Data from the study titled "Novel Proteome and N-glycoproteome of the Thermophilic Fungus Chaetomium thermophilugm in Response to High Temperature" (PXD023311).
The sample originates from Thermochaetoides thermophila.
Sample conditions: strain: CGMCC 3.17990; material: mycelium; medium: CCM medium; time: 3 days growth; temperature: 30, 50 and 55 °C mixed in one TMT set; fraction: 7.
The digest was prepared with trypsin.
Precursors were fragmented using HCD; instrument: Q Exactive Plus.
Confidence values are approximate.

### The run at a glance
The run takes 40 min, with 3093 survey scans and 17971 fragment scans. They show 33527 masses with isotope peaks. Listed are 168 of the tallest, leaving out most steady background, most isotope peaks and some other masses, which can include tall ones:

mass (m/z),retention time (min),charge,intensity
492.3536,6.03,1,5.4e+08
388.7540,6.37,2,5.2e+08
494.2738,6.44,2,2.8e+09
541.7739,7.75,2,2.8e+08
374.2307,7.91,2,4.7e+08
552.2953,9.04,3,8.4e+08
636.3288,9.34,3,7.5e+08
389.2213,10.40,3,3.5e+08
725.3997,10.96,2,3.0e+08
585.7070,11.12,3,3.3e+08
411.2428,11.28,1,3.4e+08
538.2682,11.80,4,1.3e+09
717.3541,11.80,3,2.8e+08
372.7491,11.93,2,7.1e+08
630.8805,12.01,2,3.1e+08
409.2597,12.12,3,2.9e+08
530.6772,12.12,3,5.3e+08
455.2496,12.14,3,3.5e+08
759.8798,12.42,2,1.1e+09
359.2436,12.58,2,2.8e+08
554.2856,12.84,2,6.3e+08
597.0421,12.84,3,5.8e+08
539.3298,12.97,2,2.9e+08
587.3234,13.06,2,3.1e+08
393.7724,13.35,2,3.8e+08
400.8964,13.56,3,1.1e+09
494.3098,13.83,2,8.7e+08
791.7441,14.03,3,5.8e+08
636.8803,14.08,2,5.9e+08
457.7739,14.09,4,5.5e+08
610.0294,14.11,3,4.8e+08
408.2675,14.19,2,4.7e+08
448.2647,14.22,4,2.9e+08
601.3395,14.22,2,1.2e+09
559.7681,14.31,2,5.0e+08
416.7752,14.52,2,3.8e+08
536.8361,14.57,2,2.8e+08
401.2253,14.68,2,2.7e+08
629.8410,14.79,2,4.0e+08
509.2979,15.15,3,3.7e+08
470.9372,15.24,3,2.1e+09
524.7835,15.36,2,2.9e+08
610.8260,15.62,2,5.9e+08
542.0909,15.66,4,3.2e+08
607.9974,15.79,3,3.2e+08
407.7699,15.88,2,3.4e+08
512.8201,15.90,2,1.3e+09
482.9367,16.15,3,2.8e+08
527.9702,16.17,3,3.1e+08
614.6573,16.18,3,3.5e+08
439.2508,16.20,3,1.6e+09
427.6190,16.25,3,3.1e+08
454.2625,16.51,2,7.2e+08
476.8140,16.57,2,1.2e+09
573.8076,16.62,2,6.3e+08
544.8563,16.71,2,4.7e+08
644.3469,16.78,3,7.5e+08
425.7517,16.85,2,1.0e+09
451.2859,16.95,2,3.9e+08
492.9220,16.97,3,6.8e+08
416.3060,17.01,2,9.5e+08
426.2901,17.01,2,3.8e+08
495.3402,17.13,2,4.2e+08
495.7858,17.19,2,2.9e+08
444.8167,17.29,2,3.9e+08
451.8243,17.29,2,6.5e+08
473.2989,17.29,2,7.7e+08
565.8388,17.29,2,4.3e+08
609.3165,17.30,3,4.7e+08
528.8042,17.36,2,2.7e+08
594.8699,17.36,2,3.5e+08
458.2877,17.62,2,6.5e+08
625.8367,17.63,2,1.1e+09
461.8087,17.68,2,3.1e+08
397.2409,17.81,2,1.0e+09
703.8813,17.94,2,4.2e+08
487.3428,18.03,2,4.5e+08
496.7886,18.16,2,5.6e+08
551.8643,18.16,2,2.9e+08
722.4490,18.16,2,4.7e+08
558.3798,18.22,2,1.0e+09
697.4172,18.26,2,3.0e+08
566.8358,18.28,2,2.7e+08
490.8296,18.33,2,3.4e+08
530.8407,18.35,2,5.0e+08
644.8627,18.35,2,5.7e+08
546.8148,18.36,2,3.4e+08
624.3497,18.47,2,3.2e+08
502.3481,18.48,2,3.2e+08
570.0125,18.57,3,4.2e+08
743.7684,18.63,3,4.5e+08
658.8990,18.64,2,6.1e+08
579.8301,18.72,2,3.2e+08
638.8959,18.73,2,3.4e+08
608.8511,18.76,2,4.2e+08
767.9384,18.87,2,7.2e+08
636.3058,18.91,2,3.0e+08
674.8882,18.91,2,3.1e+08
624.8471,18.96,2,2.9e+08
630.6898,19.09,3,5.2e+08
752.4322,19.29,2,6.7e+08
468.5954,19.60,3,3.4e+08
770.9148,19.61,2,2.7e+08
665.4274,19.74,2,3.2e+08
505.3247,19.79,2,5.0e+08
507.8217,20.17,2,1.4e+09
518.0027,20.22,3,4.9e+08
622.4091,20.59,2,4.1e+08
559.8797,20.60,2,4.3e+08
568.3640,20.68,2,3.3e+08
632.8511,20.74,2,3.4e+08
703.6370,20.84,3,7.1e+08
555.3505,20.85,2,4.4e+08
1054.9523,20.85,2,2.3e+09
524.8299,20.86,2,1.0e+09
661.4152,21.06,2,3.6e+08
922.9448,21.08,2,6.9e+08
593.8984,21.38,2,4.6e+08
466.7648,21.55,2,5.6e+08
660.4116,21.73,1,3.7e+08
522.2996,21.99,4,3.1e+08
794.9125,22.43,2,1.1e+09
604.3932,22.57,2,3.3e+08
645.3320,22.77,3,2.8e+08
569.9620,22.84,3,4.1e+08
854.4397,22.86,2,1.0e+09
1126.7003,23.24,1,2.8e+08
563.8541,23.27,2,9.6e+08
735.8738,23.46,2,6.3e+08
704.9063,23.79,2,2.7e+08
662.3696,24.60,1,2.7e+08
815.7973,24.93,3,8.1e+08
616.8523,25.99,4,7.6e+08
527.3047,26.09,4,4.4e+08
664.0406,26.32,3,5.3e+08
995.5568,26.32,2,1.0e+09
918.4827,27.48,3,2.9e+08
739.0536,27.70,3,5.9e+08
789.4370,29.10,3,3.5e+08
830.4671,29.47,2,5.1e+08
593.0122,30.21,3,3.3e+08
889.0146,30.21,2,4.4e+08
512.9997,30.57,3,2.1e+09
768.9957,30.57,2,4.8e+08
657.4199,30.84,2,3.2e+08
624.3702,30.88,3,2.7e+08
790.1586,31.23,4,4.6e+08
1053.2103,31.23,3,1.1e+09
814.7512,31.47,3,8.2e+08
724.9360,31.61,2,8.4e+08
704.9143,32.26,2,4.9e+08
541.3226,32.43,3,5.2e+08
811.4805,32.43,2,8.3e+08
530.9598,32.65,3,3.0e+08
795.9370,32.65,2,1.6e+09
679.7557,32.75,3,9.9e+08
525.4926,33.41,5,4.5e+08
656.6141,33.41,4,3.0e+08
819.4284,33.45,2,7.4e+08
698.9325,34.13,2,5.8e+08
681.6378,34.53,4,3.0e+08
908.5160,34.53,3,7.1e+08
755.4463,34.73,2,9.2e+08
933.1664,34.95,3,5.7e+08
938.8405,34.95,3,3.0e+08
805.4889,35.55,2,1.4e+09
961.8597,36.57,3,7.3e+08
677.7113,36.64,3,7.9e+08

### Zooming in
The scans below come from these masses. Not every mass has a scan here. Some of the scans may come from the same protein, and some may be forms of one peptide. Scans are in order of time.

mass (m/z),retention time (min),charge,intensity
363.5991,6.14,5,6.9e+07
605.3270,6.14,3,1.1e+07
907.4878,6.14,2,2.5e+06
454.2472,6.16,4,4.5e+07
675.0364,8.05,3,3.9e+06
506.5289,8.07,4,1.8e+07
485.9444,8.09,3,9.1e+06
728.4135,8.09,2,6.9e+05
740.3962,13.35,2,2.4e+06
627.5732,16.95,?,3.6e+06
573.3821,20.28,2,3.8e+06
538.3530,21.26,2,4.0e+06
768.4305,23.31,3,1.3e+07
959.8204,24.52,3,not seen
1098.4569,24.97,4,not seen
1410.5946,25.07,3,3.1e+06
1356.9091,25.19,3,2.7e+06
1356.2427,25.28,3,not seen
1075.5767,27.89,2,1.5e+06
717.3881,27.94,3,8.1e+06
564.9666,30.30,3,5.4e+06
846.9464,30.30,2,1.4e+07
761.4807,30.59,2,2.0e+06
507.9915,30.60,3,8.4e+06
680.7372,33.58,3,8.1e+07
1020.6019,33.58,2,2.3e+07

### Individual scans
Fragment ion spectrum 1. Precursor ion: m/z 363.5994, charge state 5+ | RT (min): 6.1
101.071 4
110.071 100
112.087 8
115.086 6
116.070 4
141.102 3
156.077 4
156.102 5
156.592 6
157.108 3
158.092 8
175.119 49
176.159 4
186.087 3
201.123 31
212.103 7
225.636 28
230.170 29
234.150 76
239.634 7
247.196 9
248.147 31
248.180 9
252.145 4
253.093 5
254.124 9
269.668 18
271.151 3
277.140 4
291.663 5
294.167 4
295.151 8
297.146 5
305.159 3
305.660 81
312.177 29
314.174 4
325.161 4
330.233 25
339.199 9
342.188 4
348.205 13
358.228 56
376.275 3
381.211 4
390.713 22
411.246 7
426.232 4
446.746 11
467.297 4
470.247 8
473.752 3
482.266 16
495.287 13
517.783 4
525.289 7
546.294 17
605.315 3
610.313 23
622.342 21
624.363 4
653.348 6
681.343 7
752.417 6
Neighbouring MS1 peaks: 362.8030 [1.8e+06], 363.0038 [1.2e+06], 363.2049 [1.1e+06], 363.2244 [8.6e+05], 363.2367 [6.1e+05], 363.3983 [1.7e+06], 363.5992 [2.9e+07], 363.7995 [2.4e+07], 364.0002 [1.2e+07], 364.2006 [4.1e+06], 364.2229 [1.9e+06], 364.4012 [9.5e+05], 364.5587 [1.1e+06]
Ions assigned: immonium Q at 101.07; immonium H at 110.07; immonium R-NH3 at 112.09; y2²⁺ at 156.59; y1-H2O at 157.11; y1-NH3 at 158.09; y1 at 175.12; int(AN) at 186.09; int(PN) at 212.10; cleaved tag at 230.17; b2-NH3²⁺ at 239.63; b2²⁺ at 248.15; int(HD) at 253.09; int(NR) at 271.15; y2-H2O at 294.17; y2-NH3 at 295.15; b3-NH3²⁺ at 297.15; b3²⁺ at 305.66; y2 at 312.18; a1 at 330.23; int(ANR) at 342.19; b1 at 358.23; y6-NH3²⁺ at 381.21; b5²⁺ at 390.71; y3 at 411.25; b6²⁺ at 426.23; y7²⁺ at 446.75; y8-NH3²⁺ at 473.75; y8²⁺ at 482.27; b2 at 495.29; y9²⁺ at 517.78; y4 at 525.29; y10²⁺ at 546.29; y5-NH3 at 605.32; b3 at 610.31; y5 at 622.34
Matches:
  [TMT6plex]-QHDIGAANRPNVHR - 99%

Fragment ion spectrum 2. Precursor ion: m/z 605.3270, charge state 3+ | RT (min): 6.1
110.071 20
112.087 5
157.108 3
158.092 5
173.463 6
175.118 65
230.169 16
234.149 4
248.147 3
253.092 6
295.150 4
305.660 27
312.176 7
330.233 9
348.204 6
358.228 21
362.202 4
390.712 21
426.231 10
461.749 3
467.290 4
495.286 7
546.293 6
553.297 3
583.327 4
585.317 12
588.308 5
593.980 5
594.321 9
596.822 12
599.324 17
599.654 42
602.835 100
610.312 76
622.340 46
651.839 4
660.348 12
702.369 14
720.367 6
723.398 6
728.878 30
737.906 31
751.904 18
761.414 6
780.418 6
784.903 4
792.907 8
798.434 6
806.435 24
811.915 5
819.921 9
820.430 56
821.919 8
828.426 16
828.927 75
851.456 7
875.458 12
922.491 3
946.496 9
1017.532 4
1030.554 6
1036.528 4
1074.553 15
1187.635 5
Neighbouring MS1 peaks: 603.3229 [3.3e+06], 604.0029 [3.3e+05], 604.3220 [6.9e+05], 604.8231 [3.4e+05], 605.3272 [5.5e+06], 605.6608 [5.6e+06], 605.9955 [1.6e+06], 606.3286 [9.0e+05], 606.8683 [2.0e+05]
The same neutral mass as scan 1, at another charge and at about the same time. Shared peaks include scan 1's b3, b3²⁺, b5²⁺, b6²⁺, y1, y2, y5 and y10²⁺.
Ions assigned: immonium H at 110.07; immonium R-NH3 at 112.09; y1-H2O at 157.11; y1-NH3 at 158.09; y1 at 175.12; cleaved tag at 230.17; b2²⁺ at 248.15; int(HD) at 253.09; y2-NH3 at 295.15; b3²⁺ at 305.66; y2 at 312.18; a1 at 330.23; b1 at 358.23; b4²⁺ at 362.20; b5²⁺ at 390.71; b6²⁺ at 426.23; b7²⁺ at 461.75; a2 at 467.29; b2 at 495.29; y10²⁺ at 546.29; b9-NH3²⁺ at 588.31; y11-NH3²⁺ at 594.32; b9²⁺ at 596.82; precursor-H2O³⁺ at 599.32; precursor-NH3³⁺ at 599.65; y11²⁺ at 602.84; b3 at 610.31; y5 at 622.34; y12-NH3²⁺ at 651.84; y12²⁺ at 660.35; b11²⁺ at 702.37; y13-NH3²⁺ at 720.37; b4 at 723.40; y13²⁺ at 728.88; b12²⁺ at 751.90; y6-NH3 at 761.41; b5 at 780.42; b13-NH3²⁺ at 811.92; b13²⁺ at 820.43; b6 at 851.46; y7-NH3 at 875.46; b7 at 922.49; y8-NH3 at 946.50; y9-NH3 at 1017.53; b8 at 1036.53; y10-NH3 at 1074.55; y11-NH3 at 1187.64
Matches:
  [TMT6plex]-QHDIGAANRPNVHR - 99%

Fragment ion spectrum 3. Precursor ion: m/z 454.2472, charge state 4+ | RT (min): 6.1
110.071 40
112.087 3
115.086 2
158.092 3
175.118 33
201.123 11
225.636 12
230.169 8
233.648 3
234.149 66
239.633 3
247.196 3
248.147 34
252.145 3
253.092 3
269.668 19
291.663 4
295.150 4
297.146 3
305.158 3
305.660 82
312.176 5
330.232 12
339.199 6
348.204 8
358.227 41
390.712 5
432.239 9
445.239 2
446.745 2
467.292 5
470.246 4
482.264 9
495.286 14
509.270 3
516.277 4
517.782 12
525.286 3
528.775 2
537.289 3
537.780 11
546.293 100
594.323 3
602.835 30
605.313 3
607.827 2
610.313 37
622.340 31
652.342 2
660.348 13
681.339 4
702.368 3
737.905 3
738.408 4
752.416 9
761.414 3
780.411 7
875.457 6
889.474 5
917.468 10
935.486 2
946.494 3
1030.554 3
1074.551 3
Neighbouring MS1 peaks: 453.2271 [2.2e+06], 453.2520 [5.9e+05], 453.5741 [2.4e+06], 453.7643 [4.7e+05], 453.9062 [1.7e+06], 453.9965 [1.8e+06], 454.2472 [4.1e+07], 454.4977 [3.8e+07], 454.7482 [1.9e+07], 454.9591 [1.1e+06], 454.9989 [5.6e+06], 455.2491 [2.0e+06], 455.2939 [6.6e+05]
Same neutral mass as scan 2, in a different charge state and at about the same time. The peaks in common include scan 2's b5²⁺, b11²⁺, y1, y2, y5, y10²⁺, y11²⁺ and y12²⁺.
Ions assigned: immonium H at 110.07; immonium R-NH3 at 112.09; y1-NH3 at 158.09; y1 at 175.12; cleaved tag at 230.17; b2-NH3²⁺ at 239.63; b2²⁺ at 248.15; int(HD) at 253.09; y2-NH3 at 295.15; b3-NH3²⁺ at 297.15; b3²⁺ at 305.66; y2 at 312.18; a1 at 330.23; b1 at 358.23; b5²⁺ at 390.71; y7²⁺ at 446.75; a2 at 467.29; y8²⁺ at 482.26; b2 at 495.29; y9-NH3²⁺ at 509.27; y9²⁺ at 517.78; y4 at 525.29; y10-NH3²⁺ at 537.78; y10²⁺ at 546.29; y11-NH3²⁺ at 594.32; y11²⁺ at 602.84; y5-NH3 at 605.31; b3 at 610.31; y5 at 622.34; y12²⁺ at 660.35; b11²⁺ at 702.37; y6-NH3 at 761.41; b5 at 780.41; y7-NH3 at 875.46; y8-NH3 at 946.49; y10-NH3 at 1074.55
Matches:
  [TMT6plex]-QHDIGAANRPNVHR - 99%

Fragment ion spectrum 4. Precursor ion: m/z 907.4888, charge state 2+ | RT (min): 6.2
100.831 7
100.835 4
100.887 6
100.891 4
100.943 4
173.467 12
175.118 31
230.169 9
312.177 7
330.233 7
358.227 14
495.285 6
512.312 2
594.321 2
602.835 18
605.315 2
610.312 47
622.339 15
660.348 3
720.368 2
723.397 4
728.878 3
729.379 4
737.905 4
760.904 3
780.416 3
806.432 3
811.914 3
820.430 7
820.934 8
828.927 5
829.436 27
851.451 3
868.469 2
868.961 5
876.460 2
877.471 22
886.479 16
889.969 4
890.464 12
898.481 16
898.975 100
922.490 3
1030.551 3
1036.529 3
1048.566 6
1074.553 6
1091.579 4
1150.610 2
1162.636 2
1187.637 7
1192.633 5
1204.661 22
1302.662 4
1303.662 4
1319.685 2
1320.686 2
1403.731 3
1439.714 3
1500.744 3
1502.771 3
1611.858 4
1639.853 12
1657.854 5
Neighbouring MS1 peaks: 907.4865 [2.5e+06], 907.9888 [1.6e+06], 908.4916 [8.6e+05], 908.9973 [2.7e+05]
Same neutral mass as scan 1, at another charge and at about the same time. Shared peaks include that scan's b1, b2, b3, y1, y2 and y5.
Ions assigned: y1 at 175.12; cleaved tag at 230.17; y2 at 312.18; a1 at 330.23; b1 at 358.23; b2 at 495.29; y11-NH3²⁺ at 594.32; y11²⁺ at 602.84; y5-NH3 at 605.32; b3 at 610.31; y5 at 622.34; y12²⁺ at 660.35; y13-NH3²⁺ at 720.37; b4 at 723.40; y13²⁺ at 728.88; y13²⁺+i at 729.38; b5 at 780.42; b13-NH3²⁺ at 811.91; b13²⁺ at 820.43; b13²⁺+i at 820.93; b6 at 851.45; precursor-H2O²⁺ at 898.48; precursor-NH3²⁺ at 898.98; b7 at 922.49; b8 at 1036.53; y10-NH3 at 1074.55; y10 at 1091.58; y11-NH3 at 1187.64; b9 at 1192.63; y11 at 1204.66; y12-NH3 at 1302.66; y12-NH3+i at 1303.66; y12 at 1319.69; y12+i at 1320.69; b11 at 1403.73; y13-NH3 at 1439.71; a13 at 1611.86; b13 at 1639.85
Matches:
  [TMT6plex]-QHDIGAANRPNVHR - 99%

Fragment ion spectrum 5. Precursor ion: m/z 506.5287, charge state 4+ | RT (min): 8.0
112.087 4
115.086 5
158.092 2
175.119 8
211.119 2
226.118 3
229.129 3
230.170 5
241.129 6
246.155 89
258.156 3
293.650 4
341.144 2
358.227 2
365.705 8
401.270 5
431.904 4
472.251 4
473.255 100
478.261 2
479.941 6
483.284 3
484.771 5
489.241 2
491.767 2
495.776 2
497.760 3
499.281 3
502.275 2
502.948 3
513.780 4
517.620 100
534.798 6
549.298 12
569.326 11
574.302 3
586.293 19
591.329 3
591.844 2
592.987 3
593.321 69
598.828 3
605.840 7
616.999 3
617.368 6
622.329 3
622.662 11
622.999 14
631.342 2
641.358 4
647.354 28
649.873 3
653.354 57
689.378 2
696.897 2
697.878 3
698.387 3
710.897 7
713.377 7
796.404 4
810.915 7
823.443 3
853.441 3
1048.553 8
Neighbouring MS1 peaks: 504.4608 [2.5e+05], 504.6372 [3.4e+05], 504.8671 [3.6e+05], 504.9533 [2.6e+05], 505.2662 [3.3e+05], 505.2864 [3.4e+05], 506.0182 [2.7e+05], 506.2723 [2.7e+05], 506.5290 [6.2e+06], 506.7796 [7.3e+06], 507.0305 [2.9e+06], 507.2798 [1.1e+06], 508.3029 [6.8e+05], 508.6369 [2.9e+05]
Ions assigned: immonium R-NH3 at 112.09; y1-NH3 at 158.09; y1 at 175.12; int(PQ) at 226.12; y2-NH3 at 229.13; cleaved tag at 230.17; y2 at 246.16; int(TR) at 258.16; y5²⁺ at 293.65; int(PQD) at 341.14; b2 at 358.23; b5²⁺ at 365.71; y12³⁺ at 431.90; b3 at 473.26; b7²⁺ at 478.26; b12³⁺ at 479.94; y4 at 489.24; y9²⁺ at 499.28; precursor-NH3⁴⁺ at 502.28; b8²⁺ at 513.78; y14³⁺ at 517.62; y10²⁺ at 534.80; b9²⁺ at 549.30; b4 at 574.30; y5 at 586.29; b15³⁺ at 593.32; y11²⁺ at 598.83; b10²⁺ at 605.84; b16³⁺ at 617.00; b11²⁺ at 641.36; y12²⁺ at 647.35; b12-NH3²⁺ at 710.90; b5-NH3 at 713.38; y7-NH3 at 796.40; b14-NH3²⁺ at 823.44; y16-NH3²⁺ at 853.44
Matches:
  [TMT6plex]-AGDTRPQAAIARPQDAR - 99%

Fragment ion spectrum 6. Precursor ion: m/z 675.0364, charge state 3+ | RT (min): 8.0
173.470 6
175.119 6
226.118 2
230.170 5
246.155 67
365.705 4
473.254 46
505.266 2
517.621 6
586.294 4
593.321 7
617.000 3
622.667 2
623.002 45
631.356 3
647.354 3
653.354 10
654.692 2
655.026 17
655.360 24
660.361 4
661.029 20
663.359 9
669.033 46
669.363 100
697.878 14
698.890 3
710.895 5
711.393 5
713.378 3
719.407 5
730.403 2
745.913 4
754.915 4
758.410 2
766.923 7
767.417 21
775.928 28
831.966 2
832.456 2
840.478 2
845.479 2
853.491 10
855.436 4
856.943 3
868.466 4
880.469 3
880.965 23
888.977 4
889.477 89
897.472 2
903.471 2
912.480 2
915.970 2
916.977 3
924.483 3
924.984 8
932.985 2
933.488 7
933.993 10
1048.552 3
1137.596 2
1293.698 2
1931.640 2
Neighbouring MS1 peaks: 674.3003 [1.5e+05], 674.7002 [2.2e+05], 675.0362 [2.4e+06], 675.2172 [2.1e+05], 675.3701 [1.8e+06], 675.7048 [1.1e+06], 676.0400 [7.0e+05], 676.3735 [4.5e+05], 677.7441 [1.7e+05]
Same neutral mass as scan 5, at another charge and at about the same time. The peaks in common include scan 5's b3, b5²⁺, y1, y2, y5, y12²⁺ and y14³⁺.
Ions assigned: y1 at 175.12; int(PQ) at 226.12; cleaved tag at 230.17; y2 at 246.16; b5²⁺ at 365.71; b3 at 473.25; b8-NH3²⁺ at 505.27; y14³⁺ at 517.62; y5 at 586.29; y12²⁺ at 647.35; precursor-H2O³⁺ at 669.03; precursor-NH3³⁺ at 669.36; b12-NH3²⁺ at 710.90; b12-NH3²⁺+i at 711.39; b5-NH3 at 713.38; b12²⁺ at 719.41; b5 at 730.40; y14-H2O²⁺ at 766.92; y14-NH3²⁺ at 767.42; y14²⁺ at 775.93; b14²⁺ at 831.97; b15-H2O²⁺ at 880.47; b15-NH3²⁺ at 880.97; b15²⁺ at 889.48; y12 at 1293.70
Matches:
  [TMT6plex]-AGDTRPQAAIARPQDAR - 90%

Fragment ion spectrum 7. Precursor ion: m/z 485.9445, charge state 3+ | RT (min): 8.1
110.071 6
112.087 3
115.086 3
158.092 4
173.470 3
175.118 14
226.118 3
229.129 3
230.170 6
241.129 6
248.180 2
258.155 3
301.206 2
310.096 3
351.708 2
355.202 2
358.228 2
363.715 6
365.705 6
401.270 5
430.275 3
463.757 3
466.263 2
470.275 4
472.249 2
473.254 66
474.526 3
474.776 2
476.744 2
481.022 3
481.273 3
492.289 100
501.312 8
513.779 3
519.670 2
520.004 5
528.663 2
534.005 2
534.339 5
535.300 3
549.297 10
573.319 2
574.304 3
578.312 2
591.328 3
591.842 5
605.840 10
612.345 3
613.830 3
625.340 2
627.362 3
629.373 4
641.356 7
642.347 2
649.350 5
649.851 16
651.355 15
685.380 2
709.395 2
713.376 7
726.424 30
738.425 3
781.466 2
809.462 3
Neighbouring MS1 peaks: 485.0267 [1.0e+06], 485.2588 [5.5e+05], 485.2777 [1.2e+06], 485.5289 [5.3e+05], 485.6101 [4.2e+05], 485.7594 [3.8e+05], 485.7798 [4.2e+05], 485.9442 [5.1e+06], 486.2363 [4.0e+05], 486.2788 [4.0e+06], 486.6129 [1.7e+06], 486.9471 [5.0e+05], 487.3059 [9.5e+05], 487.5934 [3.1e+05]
Relative to scan 5, the neutral mass is about 567.27 Da lighter. Recurring here: that scan's b3, b4, b5²⁺, b8²⁺, b9²⁺, b10²⁺, b11²⁺ and y1. Shifted by that mass, divided by the ion's charge: that scan's y12²⁺ to 363.72 (y7²⁺ here).
Ions assigned: immonium R-NH3 at 112.09; y1-NH3 at 158.09; y1 at 175.12; int(PQ) at 226.12; y2-NH3 at 229.13; cleaved tag at 230.17; int(TR) at 258.16; b1 at 301.21; y7-NH3²⁺ at 355.20; b2 at 358.23; y7²⁺ at 363.72; b5²⁺ at 365.71; y4 at 430.28; b3 at 473.25; int(PQAAI) at 481.27; y9²⁺ at 492.29; y5 at 501.31; b8²⁺ at 513.78; b9²⁺ at 549.30; b4 at 574.30; y11²⁺ at 578.31; b10²⁺ at 605.84; y6-NH3 at 612.35; y6 at 629.37; b11²⁺ at 641.36; y7-NH3 at 709.40; b5-NH3 at 713.38; y7 at 726.42
Matches:
  [TMT6plex]-AGDTRPQAAIAR - 99%

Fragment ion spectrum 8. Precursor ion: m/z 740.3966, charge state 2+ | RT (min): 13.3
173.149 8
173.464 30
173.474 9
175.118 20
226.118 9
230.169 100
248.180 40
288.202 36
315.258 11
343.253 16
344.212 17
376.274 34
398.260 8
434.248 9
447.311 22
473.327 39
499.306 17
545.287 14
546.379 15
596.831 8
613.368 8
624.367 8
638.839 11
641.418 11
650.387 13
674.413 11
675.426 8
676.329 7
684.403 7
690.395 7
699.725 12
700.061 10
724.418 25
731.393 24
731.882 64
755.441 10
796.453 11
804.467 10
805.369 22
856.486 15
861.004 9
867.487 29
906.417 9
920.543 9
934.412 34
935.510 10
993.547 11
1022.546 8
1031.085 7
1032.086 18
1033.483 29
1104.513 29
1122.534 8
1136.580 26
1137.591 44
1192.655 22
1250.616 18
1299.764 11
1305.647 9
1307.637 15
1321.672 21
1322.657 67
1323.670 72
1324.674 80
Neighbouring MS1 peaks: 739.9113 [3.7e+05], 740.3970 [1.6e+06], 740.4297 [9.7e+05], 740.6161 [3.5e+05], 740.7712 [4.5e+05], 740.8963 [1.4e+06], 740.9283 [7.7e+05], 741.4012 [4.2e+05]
Ions assigned: cleaved tag at 230.17; b1 at 344.21; y1 at 376.27; y2 at 447.31; b4 at 545.29; y3 at 546.38; y4 at 675.43; b5 at 676.33; precursor-H2O²⁺ at 731.39; precursor-NH3²⁺ at 731.88; y5 at 804.47; b6 at 805.37; a7 at 906.42; b7 at 934.41; y6 at 935.51; y7 at 1022.55; b8 at 1033.48; b9 at 1104.51; y9 at 1136.58
Matches:
  [TMT6plex]-NGGSMEEVAK[TMT6plex] - 99%

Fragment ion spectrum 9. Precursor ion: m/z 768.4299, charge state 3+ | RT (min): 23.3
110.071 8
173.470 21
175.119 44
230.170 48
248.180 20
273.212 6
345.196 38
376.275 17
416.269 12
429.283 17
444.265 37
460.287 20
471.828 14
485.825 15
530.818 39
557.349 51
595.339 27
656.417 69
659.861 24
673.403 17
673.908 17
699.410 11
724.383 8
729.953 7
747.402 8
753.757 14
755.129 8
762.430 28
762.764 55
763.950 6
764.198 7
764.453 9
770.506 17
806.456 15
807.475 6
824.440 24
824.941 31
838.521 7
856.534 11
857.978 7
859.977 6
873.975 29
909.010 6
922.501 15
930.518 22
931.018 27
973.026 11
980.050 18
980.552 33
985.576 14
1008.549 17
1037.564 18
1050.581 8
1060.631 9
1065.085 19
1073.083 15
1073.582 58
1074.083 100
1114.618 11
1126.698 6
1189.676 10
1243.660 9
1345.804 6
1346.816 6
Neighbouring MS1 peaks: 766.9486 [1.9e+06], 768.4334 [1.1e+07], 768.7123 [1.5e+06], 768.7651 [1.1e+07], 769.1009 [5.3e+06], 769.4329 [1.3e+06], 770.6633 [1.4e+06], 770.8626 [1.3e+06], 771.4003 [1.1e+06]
Ions assigned: y1 at 175.12; cleaved tag at 230.17; b1 at 345.20; a2 at 416.27; b2 at 444.27; y4 at 460.29; y8²⁺ at 530.82; b3 at 557.35; y9²⁺ at 595.34; b4 at 656.42; y10²⁺ at 659.86; y11²⁺ at 724.38; precursor-H2O³⁺ at 762.43; precursor-NH3³⁺ at 762.76; y13²⁺ at 824.44; y13²⁺+i at 824.94; b6-H2O at 838.52; b6 at 856.53; b12²⁺ at 857.98; y14²⁺ at 873.98; b13²⁺ at 922.50; y15²⁺ at 930.52; y15²⁺+i at 931.02; b14²⁺ at 973.03; y16²⁺ at 980.05; y16²⁺+i at 980.55; b7 at 985.58; b15²⁺ at 1008.55; y8 at 1060.63; b16²⁺ at 1065.09; b8 at 1114.62; y9 at 1189.68; b9 at 1243.66
Matches:
  [TMT6plex]-DVLVLSEEEGGK[TMT6plex]ETALR - 99%

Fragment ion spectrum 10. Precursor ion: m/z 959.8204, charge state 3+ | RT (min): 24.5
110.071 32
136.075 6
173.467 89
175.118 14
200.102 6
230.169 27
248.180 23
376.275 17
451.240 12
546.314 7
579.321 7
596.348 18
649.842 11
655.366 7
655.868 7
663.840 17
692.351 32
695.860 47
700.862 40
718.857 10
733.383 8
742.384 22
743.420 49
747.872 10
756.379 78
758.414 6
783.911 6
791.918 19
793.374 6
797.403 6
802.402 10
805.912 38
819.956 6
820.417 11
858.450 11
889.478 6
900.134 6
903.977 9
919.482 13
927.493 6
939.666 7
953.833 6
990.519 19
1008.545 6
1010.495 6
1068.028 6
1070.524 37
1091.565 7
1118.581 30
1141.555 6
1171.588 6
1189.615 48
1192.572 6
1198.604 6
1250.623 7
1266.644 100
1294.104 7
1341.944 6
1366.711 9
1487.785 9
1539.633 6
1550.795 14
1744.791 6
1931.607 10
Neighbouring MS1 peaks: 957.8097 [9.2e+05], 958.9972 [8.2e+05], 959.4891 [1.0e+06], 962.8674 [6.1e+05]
Ions assigned: immonium H at 110.07; y1 at 175.12; int(AQ) at 200.10; cleaved tag at 230.17; y5-NH3 at 579.32; y5 at 596.35; b11²⁺ at 663.84; b12²⁺ at 692.35; b5 at 733.38; y6 at 743.42; b13-NH3²⁺ at 747.87; b13²⁺ at 756.38; b14-NH3²⁺ at 797.40; b6-H2O at 802.40; b14²⁺ at 805.91; b6 at 820.42; y7 at 858.45; b16²⁺ at 903.98; b7 at 919.48; b8 at 990.52; y9 at 1070.52; b9 at 1118.58; b10 at 1189.62; y24²⁺ at 1250.62; y11 at 1266.64; y14 at 1550.80
Matches:
  [TMT6plex]-FGNQGSVAQAHGQVPVPDDFPPLNR picked at isotope +1 - 90%

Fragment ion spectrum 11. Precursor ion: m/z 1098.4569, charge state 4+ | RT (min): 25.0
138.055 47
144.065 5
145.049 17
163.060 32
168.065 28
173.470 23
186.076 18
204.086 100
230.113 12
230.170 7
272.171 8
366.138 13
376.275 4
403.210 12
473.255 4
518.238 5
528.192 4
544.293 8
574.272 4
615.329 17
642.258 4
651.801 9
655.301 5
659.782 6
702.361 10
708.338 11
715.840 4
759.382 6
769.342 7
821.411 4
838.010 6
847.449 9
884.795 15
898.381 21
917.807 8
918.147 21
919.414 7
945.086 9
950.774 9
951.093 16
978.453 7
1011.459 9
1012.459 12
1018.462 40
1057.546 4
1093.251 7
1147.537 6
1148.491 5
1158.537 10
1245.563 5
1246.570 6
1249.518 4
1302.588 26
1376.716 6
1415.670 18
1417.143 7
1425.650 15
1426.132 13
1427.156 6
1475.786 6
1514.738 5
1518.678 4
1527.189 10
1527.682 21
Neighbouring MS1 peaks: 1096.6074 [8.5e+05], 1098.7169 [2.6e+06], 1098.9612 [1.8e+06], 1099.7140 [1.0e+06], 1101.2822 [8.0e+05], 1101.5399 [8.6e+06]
Ions assigned: oxonium HexNAc fragment at 138.06; oxonium HexNAc fragment at 144.07; oxonium HexNAc-2H2O at 168.07; oxonium HexNAc-H2O at 186.08; oxonium HexNAc at 204.09; int(AAS) at 230.11; cleaved tag at 230.17; y2 at 272.17; oxonium HexHexNAc at 366.14; y3 at 403.21; b2 at 473.26; y4 at 518.24; oxonium Hex2HexNAc at 528.19; b3 at 544.29; b4 at 615.33; y11²⁺ at 651.80; y5 at 655.30; b5 at 702.36; y12²⁺ at 708.34; b6 at 759.38; y6 at 769.34; y7 at 898.38; b7 at 919.41; Y0³⁺ at 950.77; y8 at 1011.46; Y1³⁺ at 1018.46; b9 at 1148.49; y9 at 1158.54; y10 at 1245.56; y10+i at 1246.57; b10 at 1249.52; y11 at 1302.59; y12 at 1415.67; Y0²⁺ at 1425.65; y13 at 1514.74; Y1²⁺ at 1527.19; Y1²⁺+i at 1527.68
Matches:
  [TMT6plex]-NEAASGC[Carbamidomethyl]N[Glycan:HexNAc2Hex7]DTSVLGSFIENHDMPR - 90%

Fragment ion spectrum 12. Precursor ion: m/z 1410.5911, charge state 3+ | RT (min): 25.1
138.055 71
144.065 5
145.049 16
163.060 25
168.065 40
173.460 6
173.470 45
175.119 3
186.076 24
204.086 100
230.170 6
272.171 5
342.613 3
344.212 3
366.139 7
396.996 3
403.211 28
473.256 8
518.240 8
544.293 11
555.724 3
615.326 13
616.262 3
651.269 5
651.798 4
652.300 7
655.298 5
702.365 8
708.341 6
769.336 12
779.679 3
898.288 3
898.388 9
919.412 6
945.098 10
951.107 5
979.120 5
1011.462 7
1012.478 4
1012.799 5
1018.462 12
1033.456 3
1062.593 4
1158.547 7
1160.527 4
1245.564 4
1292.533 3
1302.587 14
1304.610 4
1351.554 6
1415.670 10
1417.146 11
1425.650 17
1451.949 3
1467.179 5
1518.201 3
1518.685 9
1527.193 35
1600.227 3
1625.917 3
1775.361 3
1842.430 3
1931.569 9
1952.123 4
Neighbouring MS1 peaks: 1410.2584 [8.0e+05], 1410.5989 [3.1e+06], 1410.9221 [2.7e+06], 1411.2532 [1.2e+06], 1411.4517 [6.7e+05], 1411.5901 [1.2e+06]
Ions assigned: oxonium HexNAc fragment at 138.06; oxonium HexNAc fragment at 144.07; oxonium HexNAc-2H2O at 168.07; y1 at 175.12; oxonium HexNAc-H2O at 186.08; oxonium HexNAc at 204.09; cleaved tag at 230.17; y2 at 272.17; b1 at 344.21; oxonium HexHexNAc at 366.14; y3 at 403.21; b2 at 473.26; y4 at 518.24; b3 at 544.29; b4 at 615.33; y11²⁺ at 651.80; y5 at 655.30; b5 at 702.37; y12²⁺ at 708.34; y6 at 769.34; y7 at 898.39; b7 at 919.41; y8 at 1011.46; Y1³⁺ at 1018.46; b8 at 1033.46; y9 at 1158.55; y10 at 1245.56; y11 at 1302.59; y12 at 1415.67; Y0²⁺ at 1425.65; Y1²⁺ at 1527.19
Matches:
  [TMT6plex]-NEAASGC[Carbamidomethyl]NDTSVLGSFIENHDMPR with an N-glycan of about 1378 Da, composition not settled, taking the precursor as the M+1 isotope peak - 90%

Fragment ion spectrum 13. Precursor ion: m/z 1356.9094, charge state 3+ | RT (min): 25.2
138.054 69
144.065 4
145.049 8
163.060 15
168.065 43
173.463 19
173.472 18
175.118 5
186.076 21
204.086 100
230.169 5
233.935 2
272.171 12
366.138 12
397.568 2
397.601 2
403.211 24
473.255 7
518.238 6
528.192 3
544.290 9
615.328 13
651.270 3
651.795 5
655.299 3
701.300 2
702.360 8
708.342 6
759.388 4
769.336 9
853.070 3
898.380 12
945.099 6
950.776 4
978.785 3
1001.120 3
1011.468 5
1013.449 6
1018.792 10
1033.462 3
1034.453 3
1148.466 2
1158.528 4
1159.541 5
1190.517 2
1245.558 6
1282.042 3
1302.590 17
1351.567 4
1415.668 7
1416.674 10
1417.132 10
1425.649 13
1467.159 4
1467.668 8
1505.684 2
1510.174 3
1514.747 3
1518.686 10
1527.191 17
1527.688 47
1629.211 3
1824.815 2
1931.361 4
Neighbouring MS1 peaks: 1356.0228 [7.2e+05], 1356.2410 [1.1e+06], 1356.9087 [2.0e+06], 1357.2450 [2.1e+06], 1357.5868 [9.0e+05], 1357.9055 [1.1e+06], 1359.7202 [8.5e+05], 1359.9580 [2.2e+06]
Ions assigned: oxonium HexNAc fragment at 138.05; oxonium HexNAc fragment at 144.07; oxonium HexNAc-2H2O at 168.07; y1 at 175.12; oxonium HexNAc-H2O at 186.08; oxonium HexNAc at 204.09; cleaved tag at 230.17; y2 at 272.17; oxonium HexHexNAc at 366.14; y3 at 403.21; b2 at 473.26; y4 at 518.24; oxonium Hex2HexNAc at 528.19; b3 at 544.29; b4 at 615.33; y11²⁺ at 651.80; y5 at 655.30; b5 at 702.36; y12²⁺ at 708.34; b6 at 759.39; y6 at 769.34; y7 at 898.38; Y0³⁺ at 950.78; y8 at 1011.47; b8 at 1033.46; b9 at 1148.47; y9 at 1158.53; y9+i at 1159.54; y10 at 1245.56; y11 at 1302.59; y12 at 1415.67; y12+i at 1416.67; Y0²⁺ at 1425.65; y13 at 1514.75; Y1²⁺ at 1527.19; Y1²⁺+i at 1527.69
Matches:
  [TMT6plex]-NEAASGC[Carbamidomethyl]N[Glycan:HexNAc2Hex5]DTSVLGSFIENHDMPR picked at isotope +2 - 90%

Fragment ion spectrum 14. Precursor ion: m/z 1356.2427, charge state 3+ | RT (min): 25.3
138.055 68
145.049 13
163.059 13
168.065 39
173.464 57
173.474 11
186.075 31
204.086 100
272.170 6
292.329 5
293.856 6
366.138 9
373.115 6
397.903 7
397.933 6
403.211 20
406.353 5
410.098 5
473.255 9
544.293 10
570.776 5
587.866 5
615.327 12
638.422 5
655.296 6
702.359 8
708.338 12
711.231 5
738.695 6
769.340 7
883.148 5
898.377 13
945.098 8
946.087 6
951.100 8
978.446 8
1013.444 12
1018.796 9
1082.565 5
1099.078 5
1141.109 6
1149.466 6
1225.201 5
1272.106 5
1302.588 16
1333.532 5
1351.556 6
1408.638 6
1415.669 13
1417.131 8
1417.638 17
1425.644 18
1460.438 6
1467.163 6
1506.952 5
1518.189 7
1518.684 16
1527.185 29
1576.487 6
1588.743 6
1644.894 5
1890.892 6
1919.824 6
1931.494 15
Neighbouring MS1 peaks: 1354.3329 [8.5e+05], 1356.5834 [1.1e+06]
Ions assigned: oxonium HexNAc fragment at 138.06; oxonium HexNAc-2H2O at 168.07; oxonium HexNAc-H2O at 186.08; oxonium HexNAc at 204.09; y2 at 272.17; oxonium HexHexNAc at 366.14; y3 at 403.21; b2 at 473.26; b3 at 544.29; b4 at 615.33; y5 at 655.30; b5 at 702.36; y12²⁺ at 708.34; y6 at 769.34; y7 at 898.38; y11 at 1302.59; y12 at 1415.67; Y0²⁺ at 1425.64; Y1²⁺ at 1527.19
Matches:
  [TMT6plex]-NEAASGC[Carbamidomethyl]N[Glycan:HexNAc2Hex5]DTSVLGSFIENHDMPR - 90%

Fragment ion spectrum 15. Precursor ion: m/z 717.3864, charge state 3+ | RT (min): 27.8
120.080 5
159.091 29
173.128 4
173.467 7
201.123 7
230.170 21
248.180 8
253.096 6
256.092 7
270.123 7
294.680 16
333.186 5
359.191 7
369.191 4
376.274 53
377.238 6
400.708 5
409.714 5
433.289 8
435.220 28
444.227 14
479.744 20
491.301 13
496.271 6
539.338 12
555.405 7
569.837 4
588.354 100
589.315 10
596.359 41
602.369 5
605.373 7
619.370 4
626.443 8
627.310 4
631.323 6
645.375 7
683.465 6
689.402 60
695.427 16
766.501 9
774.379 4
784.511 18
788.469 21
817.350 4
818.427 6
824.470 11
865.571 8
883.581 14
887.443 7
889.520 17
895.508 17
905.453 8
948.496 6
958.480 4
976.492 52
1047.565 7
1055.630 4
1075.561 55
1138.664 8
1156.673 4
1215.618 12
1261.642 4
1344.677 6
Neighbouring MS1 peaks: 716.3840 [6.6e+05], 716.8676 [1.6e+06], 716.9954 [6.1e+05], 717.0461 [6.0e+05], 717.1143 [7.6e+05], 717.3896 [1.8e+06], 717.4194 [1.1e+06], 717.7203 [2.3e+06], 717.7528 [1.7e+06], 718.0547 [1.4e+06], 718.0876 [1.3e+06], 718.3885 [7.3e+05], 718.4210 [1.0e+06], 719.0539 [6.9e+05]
Ions assigned: immonium F at 120.08; immonium W at 159.09; int(TV-CO) at 173.13; int(TV) at 201.12; cleaved tag at 230.17; y3²⁺ at 294.68; int(TSAV) at 359.19; y1 at 376.27; b1 at 377.24; int(SAVW) at 444.23; y2 at 491.30; y3 at 588.35; b3 at 589.32; y4 at 689.40; y5 at 788.47; b5 at 818.43; b6-H2O at 887.44; y6 at 889.52; b6 at 905.45; a7 at 948.50; b7-H2O at 958.48; b7 at 976.49; a8 at 1047.57; b8 at 1075.56; b9 at 1261.64; b10-H2O at 1344.68
Matches:
  [TMT6plex]-FPDQTSAVWTVTPDK[TMT6plex] - 99%

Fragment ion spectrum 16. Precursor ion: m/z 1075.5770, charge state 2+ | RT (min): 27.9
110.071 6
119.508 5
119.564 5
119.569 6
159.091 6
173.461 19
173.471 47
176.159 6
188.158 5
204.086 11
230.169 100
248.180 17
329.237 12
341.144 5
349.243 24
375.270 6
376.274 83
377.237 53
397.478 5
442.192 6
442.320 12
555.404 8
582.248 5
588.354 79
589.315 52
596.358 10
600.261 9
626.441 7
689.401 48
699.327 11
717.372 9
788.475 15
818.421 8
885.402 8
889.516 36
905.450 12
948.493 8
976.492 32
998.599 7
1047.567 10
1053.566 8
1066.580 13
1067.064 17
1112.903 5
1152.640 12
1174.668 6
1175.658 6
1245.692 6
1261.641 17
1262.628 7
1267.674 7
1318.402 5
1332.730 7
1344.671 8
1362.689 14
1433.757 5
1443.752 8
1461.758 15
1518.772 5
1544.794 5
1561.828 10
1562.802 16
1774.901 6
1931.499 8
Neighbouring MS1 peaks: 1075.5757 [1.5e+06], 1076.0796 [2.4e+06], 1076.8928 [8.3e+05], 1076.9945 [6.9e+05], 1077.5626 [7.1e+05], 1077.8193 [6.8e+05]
Same neutral mass as scan 15, in a different charge state and at about the same time. Recurring here: scan 15's b6, b7, b9, y1, y3, y4, y5 and y6.
Ions assigned: immonium W at 159.09; cleaved tag at 230.17; int(PDQ) at 341.14; a1 at 349.24; y1 at 376.27; b1 at 377.24; int(PDQT) at 442.19; y3 at 588.35; b3 at 589.32; int(PDQTSA) at 600.26; y4 at 689.40; b4 at 717.37; y5 at 788.48; b5 at 818.42; y6 at 889.52; b6 at 905.45; a7 at 948.49; b7 at 976.49; precursor-H2O²⁺ at 1066.58; precursor-NH3²⁺ at 1067.06; y8 at 1174.67; y9 at 1245.69; b9 at 1261.64; y10 at 1332.73; b10-H2O at 1344.67; b10 at 1362.69; y11 at 1433.76; b11-H2O at 1443.75; b11 at 1461.76; b12-H2O at 1544.79; y12 at 1561.83; b12 at 1562.80; b14 at 1774.90
Matches:
  [TMT6plex]-FPDQTSAVWTVTPDK[TMT6plex] - 99%

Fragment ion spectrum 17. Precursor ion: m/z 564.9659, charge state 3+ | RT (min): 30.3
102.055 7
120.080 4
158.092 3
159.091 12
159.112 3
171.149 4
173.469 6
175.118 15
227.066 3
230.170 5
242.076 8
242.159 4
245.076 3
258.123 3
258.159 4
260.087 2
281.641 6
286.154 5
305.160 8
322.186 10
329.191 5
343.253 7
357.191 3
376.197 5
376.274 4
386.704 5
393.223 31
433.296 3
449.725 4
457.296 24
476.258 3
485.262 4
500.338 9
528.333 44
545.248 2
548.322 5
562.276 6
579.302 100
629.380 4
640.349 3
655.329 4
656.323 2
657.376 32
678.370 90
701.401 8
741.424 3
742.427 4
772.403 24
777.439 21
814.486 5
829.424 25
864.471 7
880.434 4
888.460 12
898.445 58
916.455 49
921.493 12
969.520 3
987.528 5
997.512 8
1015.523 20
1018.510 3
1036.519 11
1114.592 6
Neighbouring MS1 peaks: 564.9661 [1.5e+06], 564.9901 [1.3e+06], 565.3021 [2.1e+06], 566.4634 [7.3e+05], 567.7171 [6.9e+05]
Ions assigned: immonium E at 102.06; immonium F at 120.08; y1-NH3 at 158.09; immonium W at 159.09; y1 at 175.12; int(ED-H2O) at 227.07; cleaved tag at 230.17; int(DGS-H2O) at 242.08; int(ED) at 245.08; int(WA) at 258.12; int(VW-CO) at 258.16; int(DGS) at 260.09; y4-NH3²⁺ at 281.64; int(VW) at 286.15; y2-NH3 at 305.16; y2 at 322.19; b1 at 343.25; int(VWA) at 357.19; y3-NH3 at 376.20; y3 at 393.22; b2 at 457.30; a3 at 500.34; b3 at 528.33; y4-NH3 at 562.28; y4 at 579.30; a4 at 629.38; b4-NH3 at 640.35; b4 at 657.38; y5 at 678.37; b5 at 772.40; y6 at 777.44; b6 at 829.42; y7 at 864.47; a7 at 888.46; b7-H2O at 898.45; b7 at 916.46; y8 at 921.49; a8 at 987.53; b8-H2O at 997.51; b8 at 1015.52; y9-H2O at 1018.51; y9 at 1036.52; b9 at 1114.59
Matches:
  [TMT6plex]-LNAEDGSVVWAFR - 99%

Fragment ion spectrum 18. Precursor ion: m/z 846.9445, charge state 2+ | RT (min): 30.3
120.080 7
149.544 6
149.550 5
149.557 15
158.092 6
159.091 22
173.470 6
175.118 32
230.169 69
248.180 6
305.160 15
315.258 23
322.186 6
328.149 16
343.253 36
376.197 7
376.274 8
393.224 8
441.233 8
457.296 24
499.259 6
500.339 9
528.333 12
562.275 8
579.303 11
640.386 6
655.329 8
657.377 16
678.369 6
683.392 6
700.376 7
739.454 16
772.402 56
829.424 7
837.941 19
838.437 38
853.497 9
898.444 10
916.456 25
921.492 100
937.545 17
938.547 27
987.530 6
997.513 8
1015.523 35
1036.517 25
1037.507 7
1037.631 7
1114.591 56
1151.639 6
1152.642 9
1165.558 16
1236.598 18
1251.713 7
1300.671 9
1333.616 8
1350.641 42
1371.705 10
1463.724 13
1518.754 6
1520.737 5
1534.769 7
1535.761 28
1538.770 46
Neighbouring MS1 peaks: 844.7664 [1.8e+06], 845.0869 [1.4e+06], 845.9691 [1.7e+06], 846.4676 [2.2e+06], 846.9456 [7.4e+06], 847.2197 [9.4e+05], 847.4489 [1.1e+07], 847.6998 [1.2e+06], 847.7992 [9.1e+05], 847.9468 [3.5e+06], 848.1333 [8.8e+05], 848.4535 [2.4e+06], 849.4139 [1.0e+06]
Same neutral mass as scan 17, at another charge and at about the same time. Recurring here: scan 17's b9, y1, y2, y3, y4, y5, y8 and y9.
Ions assigned: immonium F at 120.08; y1-NH3 at 158.09; immonium W at 159.09; y1 at 175.12; cleaved tag at 230.17; y2-NH3 at 305.16; a1 at 315.26; y2 at 322.19; b1 at 343.25; y3-NH3 at 376.20; y3 at 393.22; b2 at 457.30; a3 at 500.34; b3 at 528.33; y4-NH3 at 562.28; y4 at 579.30; b4 at 657.38; y5 at 678.37; b5 at 772.40; b6 at 829.42; precursor-H2O²⁺ at 837.94; precursor-NH3²⁺ at 838.44; b7-H2O at 898.44; b7 at 916.46; y8 at 921.49; a8 at 987.53; b8-H2O at 997.51; b8 at 1015.52; y9 at 1036.52; b9 at 1114.59; y10 at 1165.56; y11 at 1236.60; b10 at 1300.67; y12-NH3 at 1333.62; y12 at 1350.64; b11 at 1371.71
Matches:
  [TMT6plex]-LNAEDGSVVWAFR - 99%

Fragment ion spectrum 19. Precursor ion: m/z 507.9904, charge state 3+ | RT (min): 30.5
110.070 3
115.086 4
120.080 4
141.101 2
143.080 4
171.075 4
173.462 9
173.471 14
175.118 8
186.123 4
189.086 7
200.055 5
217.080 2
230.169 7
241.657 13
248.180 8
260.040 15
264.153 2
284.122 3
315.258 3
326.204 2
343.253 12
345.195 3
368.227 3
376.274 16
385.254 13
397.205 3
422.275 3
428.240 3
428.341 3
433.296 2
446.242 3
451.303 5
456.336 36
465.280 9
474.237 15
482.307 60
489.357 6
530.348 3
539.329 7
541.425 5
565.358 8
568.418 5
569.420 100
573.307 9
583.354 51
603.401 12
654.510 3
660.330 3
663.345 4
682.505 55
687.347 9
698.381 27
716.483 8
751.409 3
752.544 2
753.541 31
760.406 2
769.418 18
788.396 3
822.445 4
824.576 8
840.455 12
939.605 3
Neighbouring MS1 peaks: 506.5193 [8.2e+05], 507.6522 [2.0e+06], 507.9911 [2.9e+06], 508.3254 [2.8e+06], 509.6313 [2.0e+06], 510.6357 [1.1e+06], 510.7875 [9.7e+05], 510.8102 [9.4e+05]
Ions assigned: int(AA-CO) at 115.09; int(AA) at 143.08; y1 at 175.12; int(N[Deamidated]T-CO) at 189.09; int(N[Deamidated]T) at 217.08; cleaved tag at 230.17; y4²⁺ at 241.66; a1 at 315.26; b1 at 343.25; y3-NH3 at 368.23; y3 at 385.25; a2 at 428.34; b2 at 456.34; y4-NH3 at 465.28; y4 at 482.31; a3 at 541.43; b3 at 569.42; y5 at 583.35; a4 at 654.51; b4 at 682.51; y6 at 698.38; y7-H2O at 751.41; b5 at 753.54; y7 at 769.42; y8-H2O at 822.45; b6 at 824.58; y8 at 840.46; b7 at 939.61
Matches:
  [TMT6plex]-LILIAAN[Deamidated]TPPLR - 99%

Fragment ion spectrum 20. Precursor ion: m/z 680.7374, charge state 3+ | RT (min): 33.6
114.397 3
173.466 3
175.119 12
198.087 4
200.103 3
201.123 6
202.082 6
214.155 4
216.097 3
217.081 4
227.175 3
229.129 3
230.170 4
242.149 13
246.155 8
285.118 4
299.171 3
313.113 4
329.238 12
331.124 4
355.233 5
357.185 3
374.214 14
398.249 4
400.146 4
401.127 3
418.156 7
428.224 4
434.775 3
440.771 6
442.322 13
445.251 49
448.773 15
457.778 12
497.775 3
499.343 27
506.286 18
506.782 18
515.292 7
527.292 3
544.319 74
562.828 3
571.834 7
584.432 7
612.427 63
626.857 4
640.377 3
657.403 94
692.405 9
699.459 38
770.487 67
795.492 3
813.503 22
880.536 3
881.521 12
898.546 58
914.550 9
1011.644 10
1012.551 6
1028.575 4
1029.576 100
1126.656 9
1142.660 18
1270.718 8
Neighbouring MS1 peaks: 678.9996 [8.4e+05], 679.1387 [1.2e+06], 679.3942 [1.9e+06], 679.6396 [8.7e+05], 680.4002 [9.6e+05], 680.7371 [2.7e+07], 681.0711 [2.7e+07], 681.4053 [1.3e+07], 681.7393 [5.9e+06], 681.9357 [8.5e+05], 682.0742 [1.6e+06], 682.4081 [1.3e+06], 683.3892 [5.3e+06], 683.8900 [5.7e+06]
Ions assigned: y1 at 175.12; int(NT-H2O) at 198.09; int(AQ) at 200.10; int(LS) at 201.12; int(SN) at 202.08; int(IQ-CO) at 214.16; int(NT) at 216.10; int(TD) at 217.08; int(LL) at 227.18; y2-NH3 at 229.13; cleaved tag at 230.17; int(IQ) at 242.15; y2 at 246.16; int(VAQ) at 299.17; int(NTD-H2O) at 313.11; b1 at 329.24; int(NTD) at 331.12; int(IQL) at 355.23; y3-NH3 at 357.19; y3 at 374.21; int(SNTD) at 418.16; y4-NH3 at 428.22; b2 at 442.32; y4 at 445.25; b3 at 499.34; y5-NH3 at 527.29; y5 at 544.32; a4 at 584.43; b4 at 612.43; y6-NH3 at 640.38; y6 at 657.40; b5 at 699.46; y7 at 770.49; b6-H2O at 795.49; b6 at 813.50; y8-NH3 at 881.52; y8 at 898.55; b7 at 914.55; b8-NH3 at 1012.55; b8 at 1029.58; y10 at 1126.66; b9 at 1142.66; b10 at 1270.72
Matches:
  [TMT6plex]-VLGLSNTDIQLLVAQAR - 99%

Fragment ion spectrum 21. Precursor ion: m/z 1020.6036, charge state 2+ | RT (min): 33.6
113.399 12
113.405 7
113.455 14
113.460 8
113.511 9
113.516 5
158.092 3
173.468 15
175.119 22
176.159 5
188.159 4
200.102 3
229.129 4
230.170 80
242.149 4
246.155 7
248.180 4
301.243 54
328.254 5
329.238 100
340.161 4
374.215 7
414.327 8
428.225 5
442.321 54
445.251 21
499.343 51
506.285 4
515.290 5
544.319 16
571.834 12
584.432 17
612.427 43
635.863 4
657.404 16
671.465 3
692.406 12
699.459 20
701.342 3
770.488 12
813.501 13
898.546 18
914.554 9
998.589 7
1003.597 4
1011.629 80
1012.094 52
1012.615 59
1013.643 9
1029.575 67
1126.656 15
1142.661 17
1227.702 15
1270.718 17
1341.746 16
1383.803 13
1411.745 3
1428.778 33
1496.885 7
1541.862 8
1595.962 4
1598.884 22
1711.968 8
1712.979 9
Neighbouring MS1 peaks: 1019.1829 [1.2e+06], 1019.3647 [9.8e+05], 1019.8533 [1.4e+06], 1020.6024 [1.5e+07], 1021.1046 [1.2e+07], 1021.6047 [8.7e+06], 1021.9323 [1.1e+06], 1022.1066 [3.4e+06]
The same neutral mass as scan 20, in a different charge state and at about the same time. Recurring here: scan 20's y2, y3, y4, y5, y6, y7, y8 and y10.
Ions assigned: y1-NH3 at 158.09; y1 at 175.12; int(AQ) at 200.10; y2-NH3 at 229.13; cleaved tag at 230.17; int(IQ) at 242.15; y2 at 246.16; a1 at 301.24; b1 at 329.24; y3 at 374.22; a2 at 414.33; y4-NH3 at 428.23; b2 at 442.32; y4 at 445.25; b3 at 499.34; y5 at 544.32; a4 at 584.43; b4 at 612.43; y6 at 657.40; a5 at 671.47; b5 at 699.46; y7 at 770.49; b6 at 813.50; y8 at 898.55; b7 at 914.55; y9 at 1011.63; precursor-NH3²⁺ at 1012.09; b8 at 1029.58; y10 at 1126.66; b9 at 1142.66; y11 at 1227.70; b10 at 1270.72; y12 at 1341.75; b11 at 1383.80; y13-NH3 at 1411.75; y13 at 1428.78; b12 at 1496.89; y14 at 1541.86; b13 at 1595.96; y15 at 1598.88; y16 at 1711.97; y16+i at 1712.98
Matches:
  [TMT6plex]-VLGLSNTDIQLLVAQAR - 99%

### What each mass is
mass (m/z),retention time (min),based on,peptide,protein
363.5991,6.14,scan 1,[TMT6plex]-QHDIGAANRPNVHR,S-adenosyl-L-methionine-dependent methyltransferase (G0S859)
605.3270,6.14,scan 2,[TMT6plex]-QHDIGAANRPNVHR,S-adenosyl-L-methionine-dependent methyltransferase (G0S859)
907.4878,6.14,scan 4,[TMT6plex]-QHDIGAANRPNVHR,S-adenosyl-L-methionine-dependent methyltransferase (G0S859)
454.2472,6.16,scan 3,[TMT6plex]-QHDIGAANRPNVHR,S-adenosyl-L-methionine-dependent methyltransferase (G0S859)
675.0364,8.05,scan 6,[TMT6plex]-AGDTRPQAAIARPQDAR,NOT2/NOT3/NOT5 C-terminal domain-containing protein (G0S5I2)
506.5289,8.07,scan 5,[TMT6plex]-AGDTRPQAAIARPQDAR,NOT2/NOT3/NOT5 C-terminal domain-containing protein (G0S5I2)
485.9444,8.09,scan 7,[TMT6plex]-AGDTRPQAAIAR,NOT2/NOT3/NOT5 C-terminal domain-containing protein (G0S5I2)
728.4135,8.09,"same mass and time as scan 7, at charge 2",[TMT6plex]-AGDTRPQAAIAR,NOT2/NOT3/NOT5 C-terminal domain-containing protein (G0S5I2)
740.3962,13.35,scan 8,[TMT6plex]-NGGSMEEVAK[TMT6plex],alpha-amylase (G0S3D9)
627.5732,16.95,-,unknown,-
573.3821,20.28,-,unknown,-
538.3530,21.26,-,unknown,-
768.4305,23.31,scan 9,[TMT6plex]-DVLVLSEEEGGK[TMT6plex]ETALR,ER membrane protein complex subunit 1 (G0S1S9)
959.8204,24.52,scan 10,[TMT6plex]-FGNQGSVAQAHGQVPVPDDFPPLNR picked at isotope +1,NOT2/NOT3/NOT5 C-terminal domain-containing protein (G0S5I2)
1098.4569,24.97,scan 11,[TMT6plex]-NEAASGC[Carbamidomethyl]N[Glycan:HexNAc2Hex7]DTSVLGSFIENHDMPR,alpha-amylase (G0S3D9)
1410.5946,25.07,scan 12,"[TMT6plex]-NEAASGC[Carbamidomethyl]NDTSVLGSFIENHDMPR with an N-glycan of about 1378 Da, composition not settled, taking the precursor as the M+1 isotope peak",alpha-amylase (G0S3D9)
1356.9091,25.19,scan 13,[TMT6plex]-NEAASGC[Carbamidomethyl]N[Glycan:HexNAc2Hex5]DTSVLGSFIENHDMPR picked at isotope +2,alpha-amylase (G0S3D9)
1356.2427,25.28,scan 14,[TMT6plex]-NEAASGC[Carbamidomethyl]N[Glycan:HexNAc2Hex5]DTSVLGSFIENHDMPR,alpha-amylase (G0S3D9)
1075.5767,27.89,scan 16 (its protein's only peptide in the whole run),[TMT6plex]-FPDQTSAVWTVTPDK[TMT6plex],TUG ubiquitin-like domain-containing protein (G0SBN2) (rests on one peptide)
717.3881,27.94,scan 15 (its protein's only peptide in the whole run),[TMT6plex]-FPDQTSAVWTVTPDK[TMT6plex],TUG ubiquitin-like domain-containing protein (G0SBN2) (rests on one peptide)
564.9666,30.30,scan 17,[TMT6plex]-LNAEDGSVVWAFR,ER membrane protein complex subunit 1 (G0S1S9)
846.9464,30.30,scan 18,[TMT6plex]-LNAEDGSVVWAFR,ER membrane protein complex subunit 1 (G0S1S9)
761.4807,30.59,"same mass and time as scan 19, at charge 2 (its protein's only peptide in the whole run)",[TMT6plex]-LILIAAN[Deamidated]TPPLR,60S ribosomal protein l30-like protein (G0SEI0) (rests on one peptide)
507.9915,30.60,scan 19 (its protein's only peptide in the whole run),[TMT6plex]-LILIAAN[Deamidated]TPPLR,60S ribosomal protein l30-like protein (G0SEI0) (rests on one peptide)
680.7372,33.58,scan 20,[TMT6plex]-VLGLSNTDIQLLVAQAR,S-adenosyl-L-methionine-dependent methyltransferase (G0S859)
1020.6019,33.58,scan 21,[TMT6plex]-VLGLSNTDIQLLVAQAR,S-adenosyl-L-methionine-dependent methyltransferase (G0S859)

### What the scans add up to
- Scans 1, 2, 3, 4, 20 and 21: 2 peptides of S-adenosyl-L-methionine-dependent methyltransferase (CTHT_0029470, G0S859, Chaetomium thermophilum). These scans cover residues 263-276 and 289-305 of its 315 residues.
- Scans 5, 6, 7 and 10: 3 peptides of NOT2/NOT3/NOT5 C-terminal domain-containing protein (CTHT_0033050, G0S5I2, Chaetomium thermophilum). These scans cover residues 47-71 and 119-135 of its 367 residues.
- Scans 8, 11, 12, 13 and 14: 2 peptides of alpha-amylase (CTHT_0020660, G0S3D9, Chaetomium thermophilum). These scans cover residues 288-297 and 300-323 of its 533 residues.
- Scans 9, 17 and 18: 2 peptides of ER membrane protein complex subunit 1 (CTHT_0014680, G0S1S9, Chaetomium thermophilum). These scans cover residues 717-733 and 735-747 of its 1567 residues.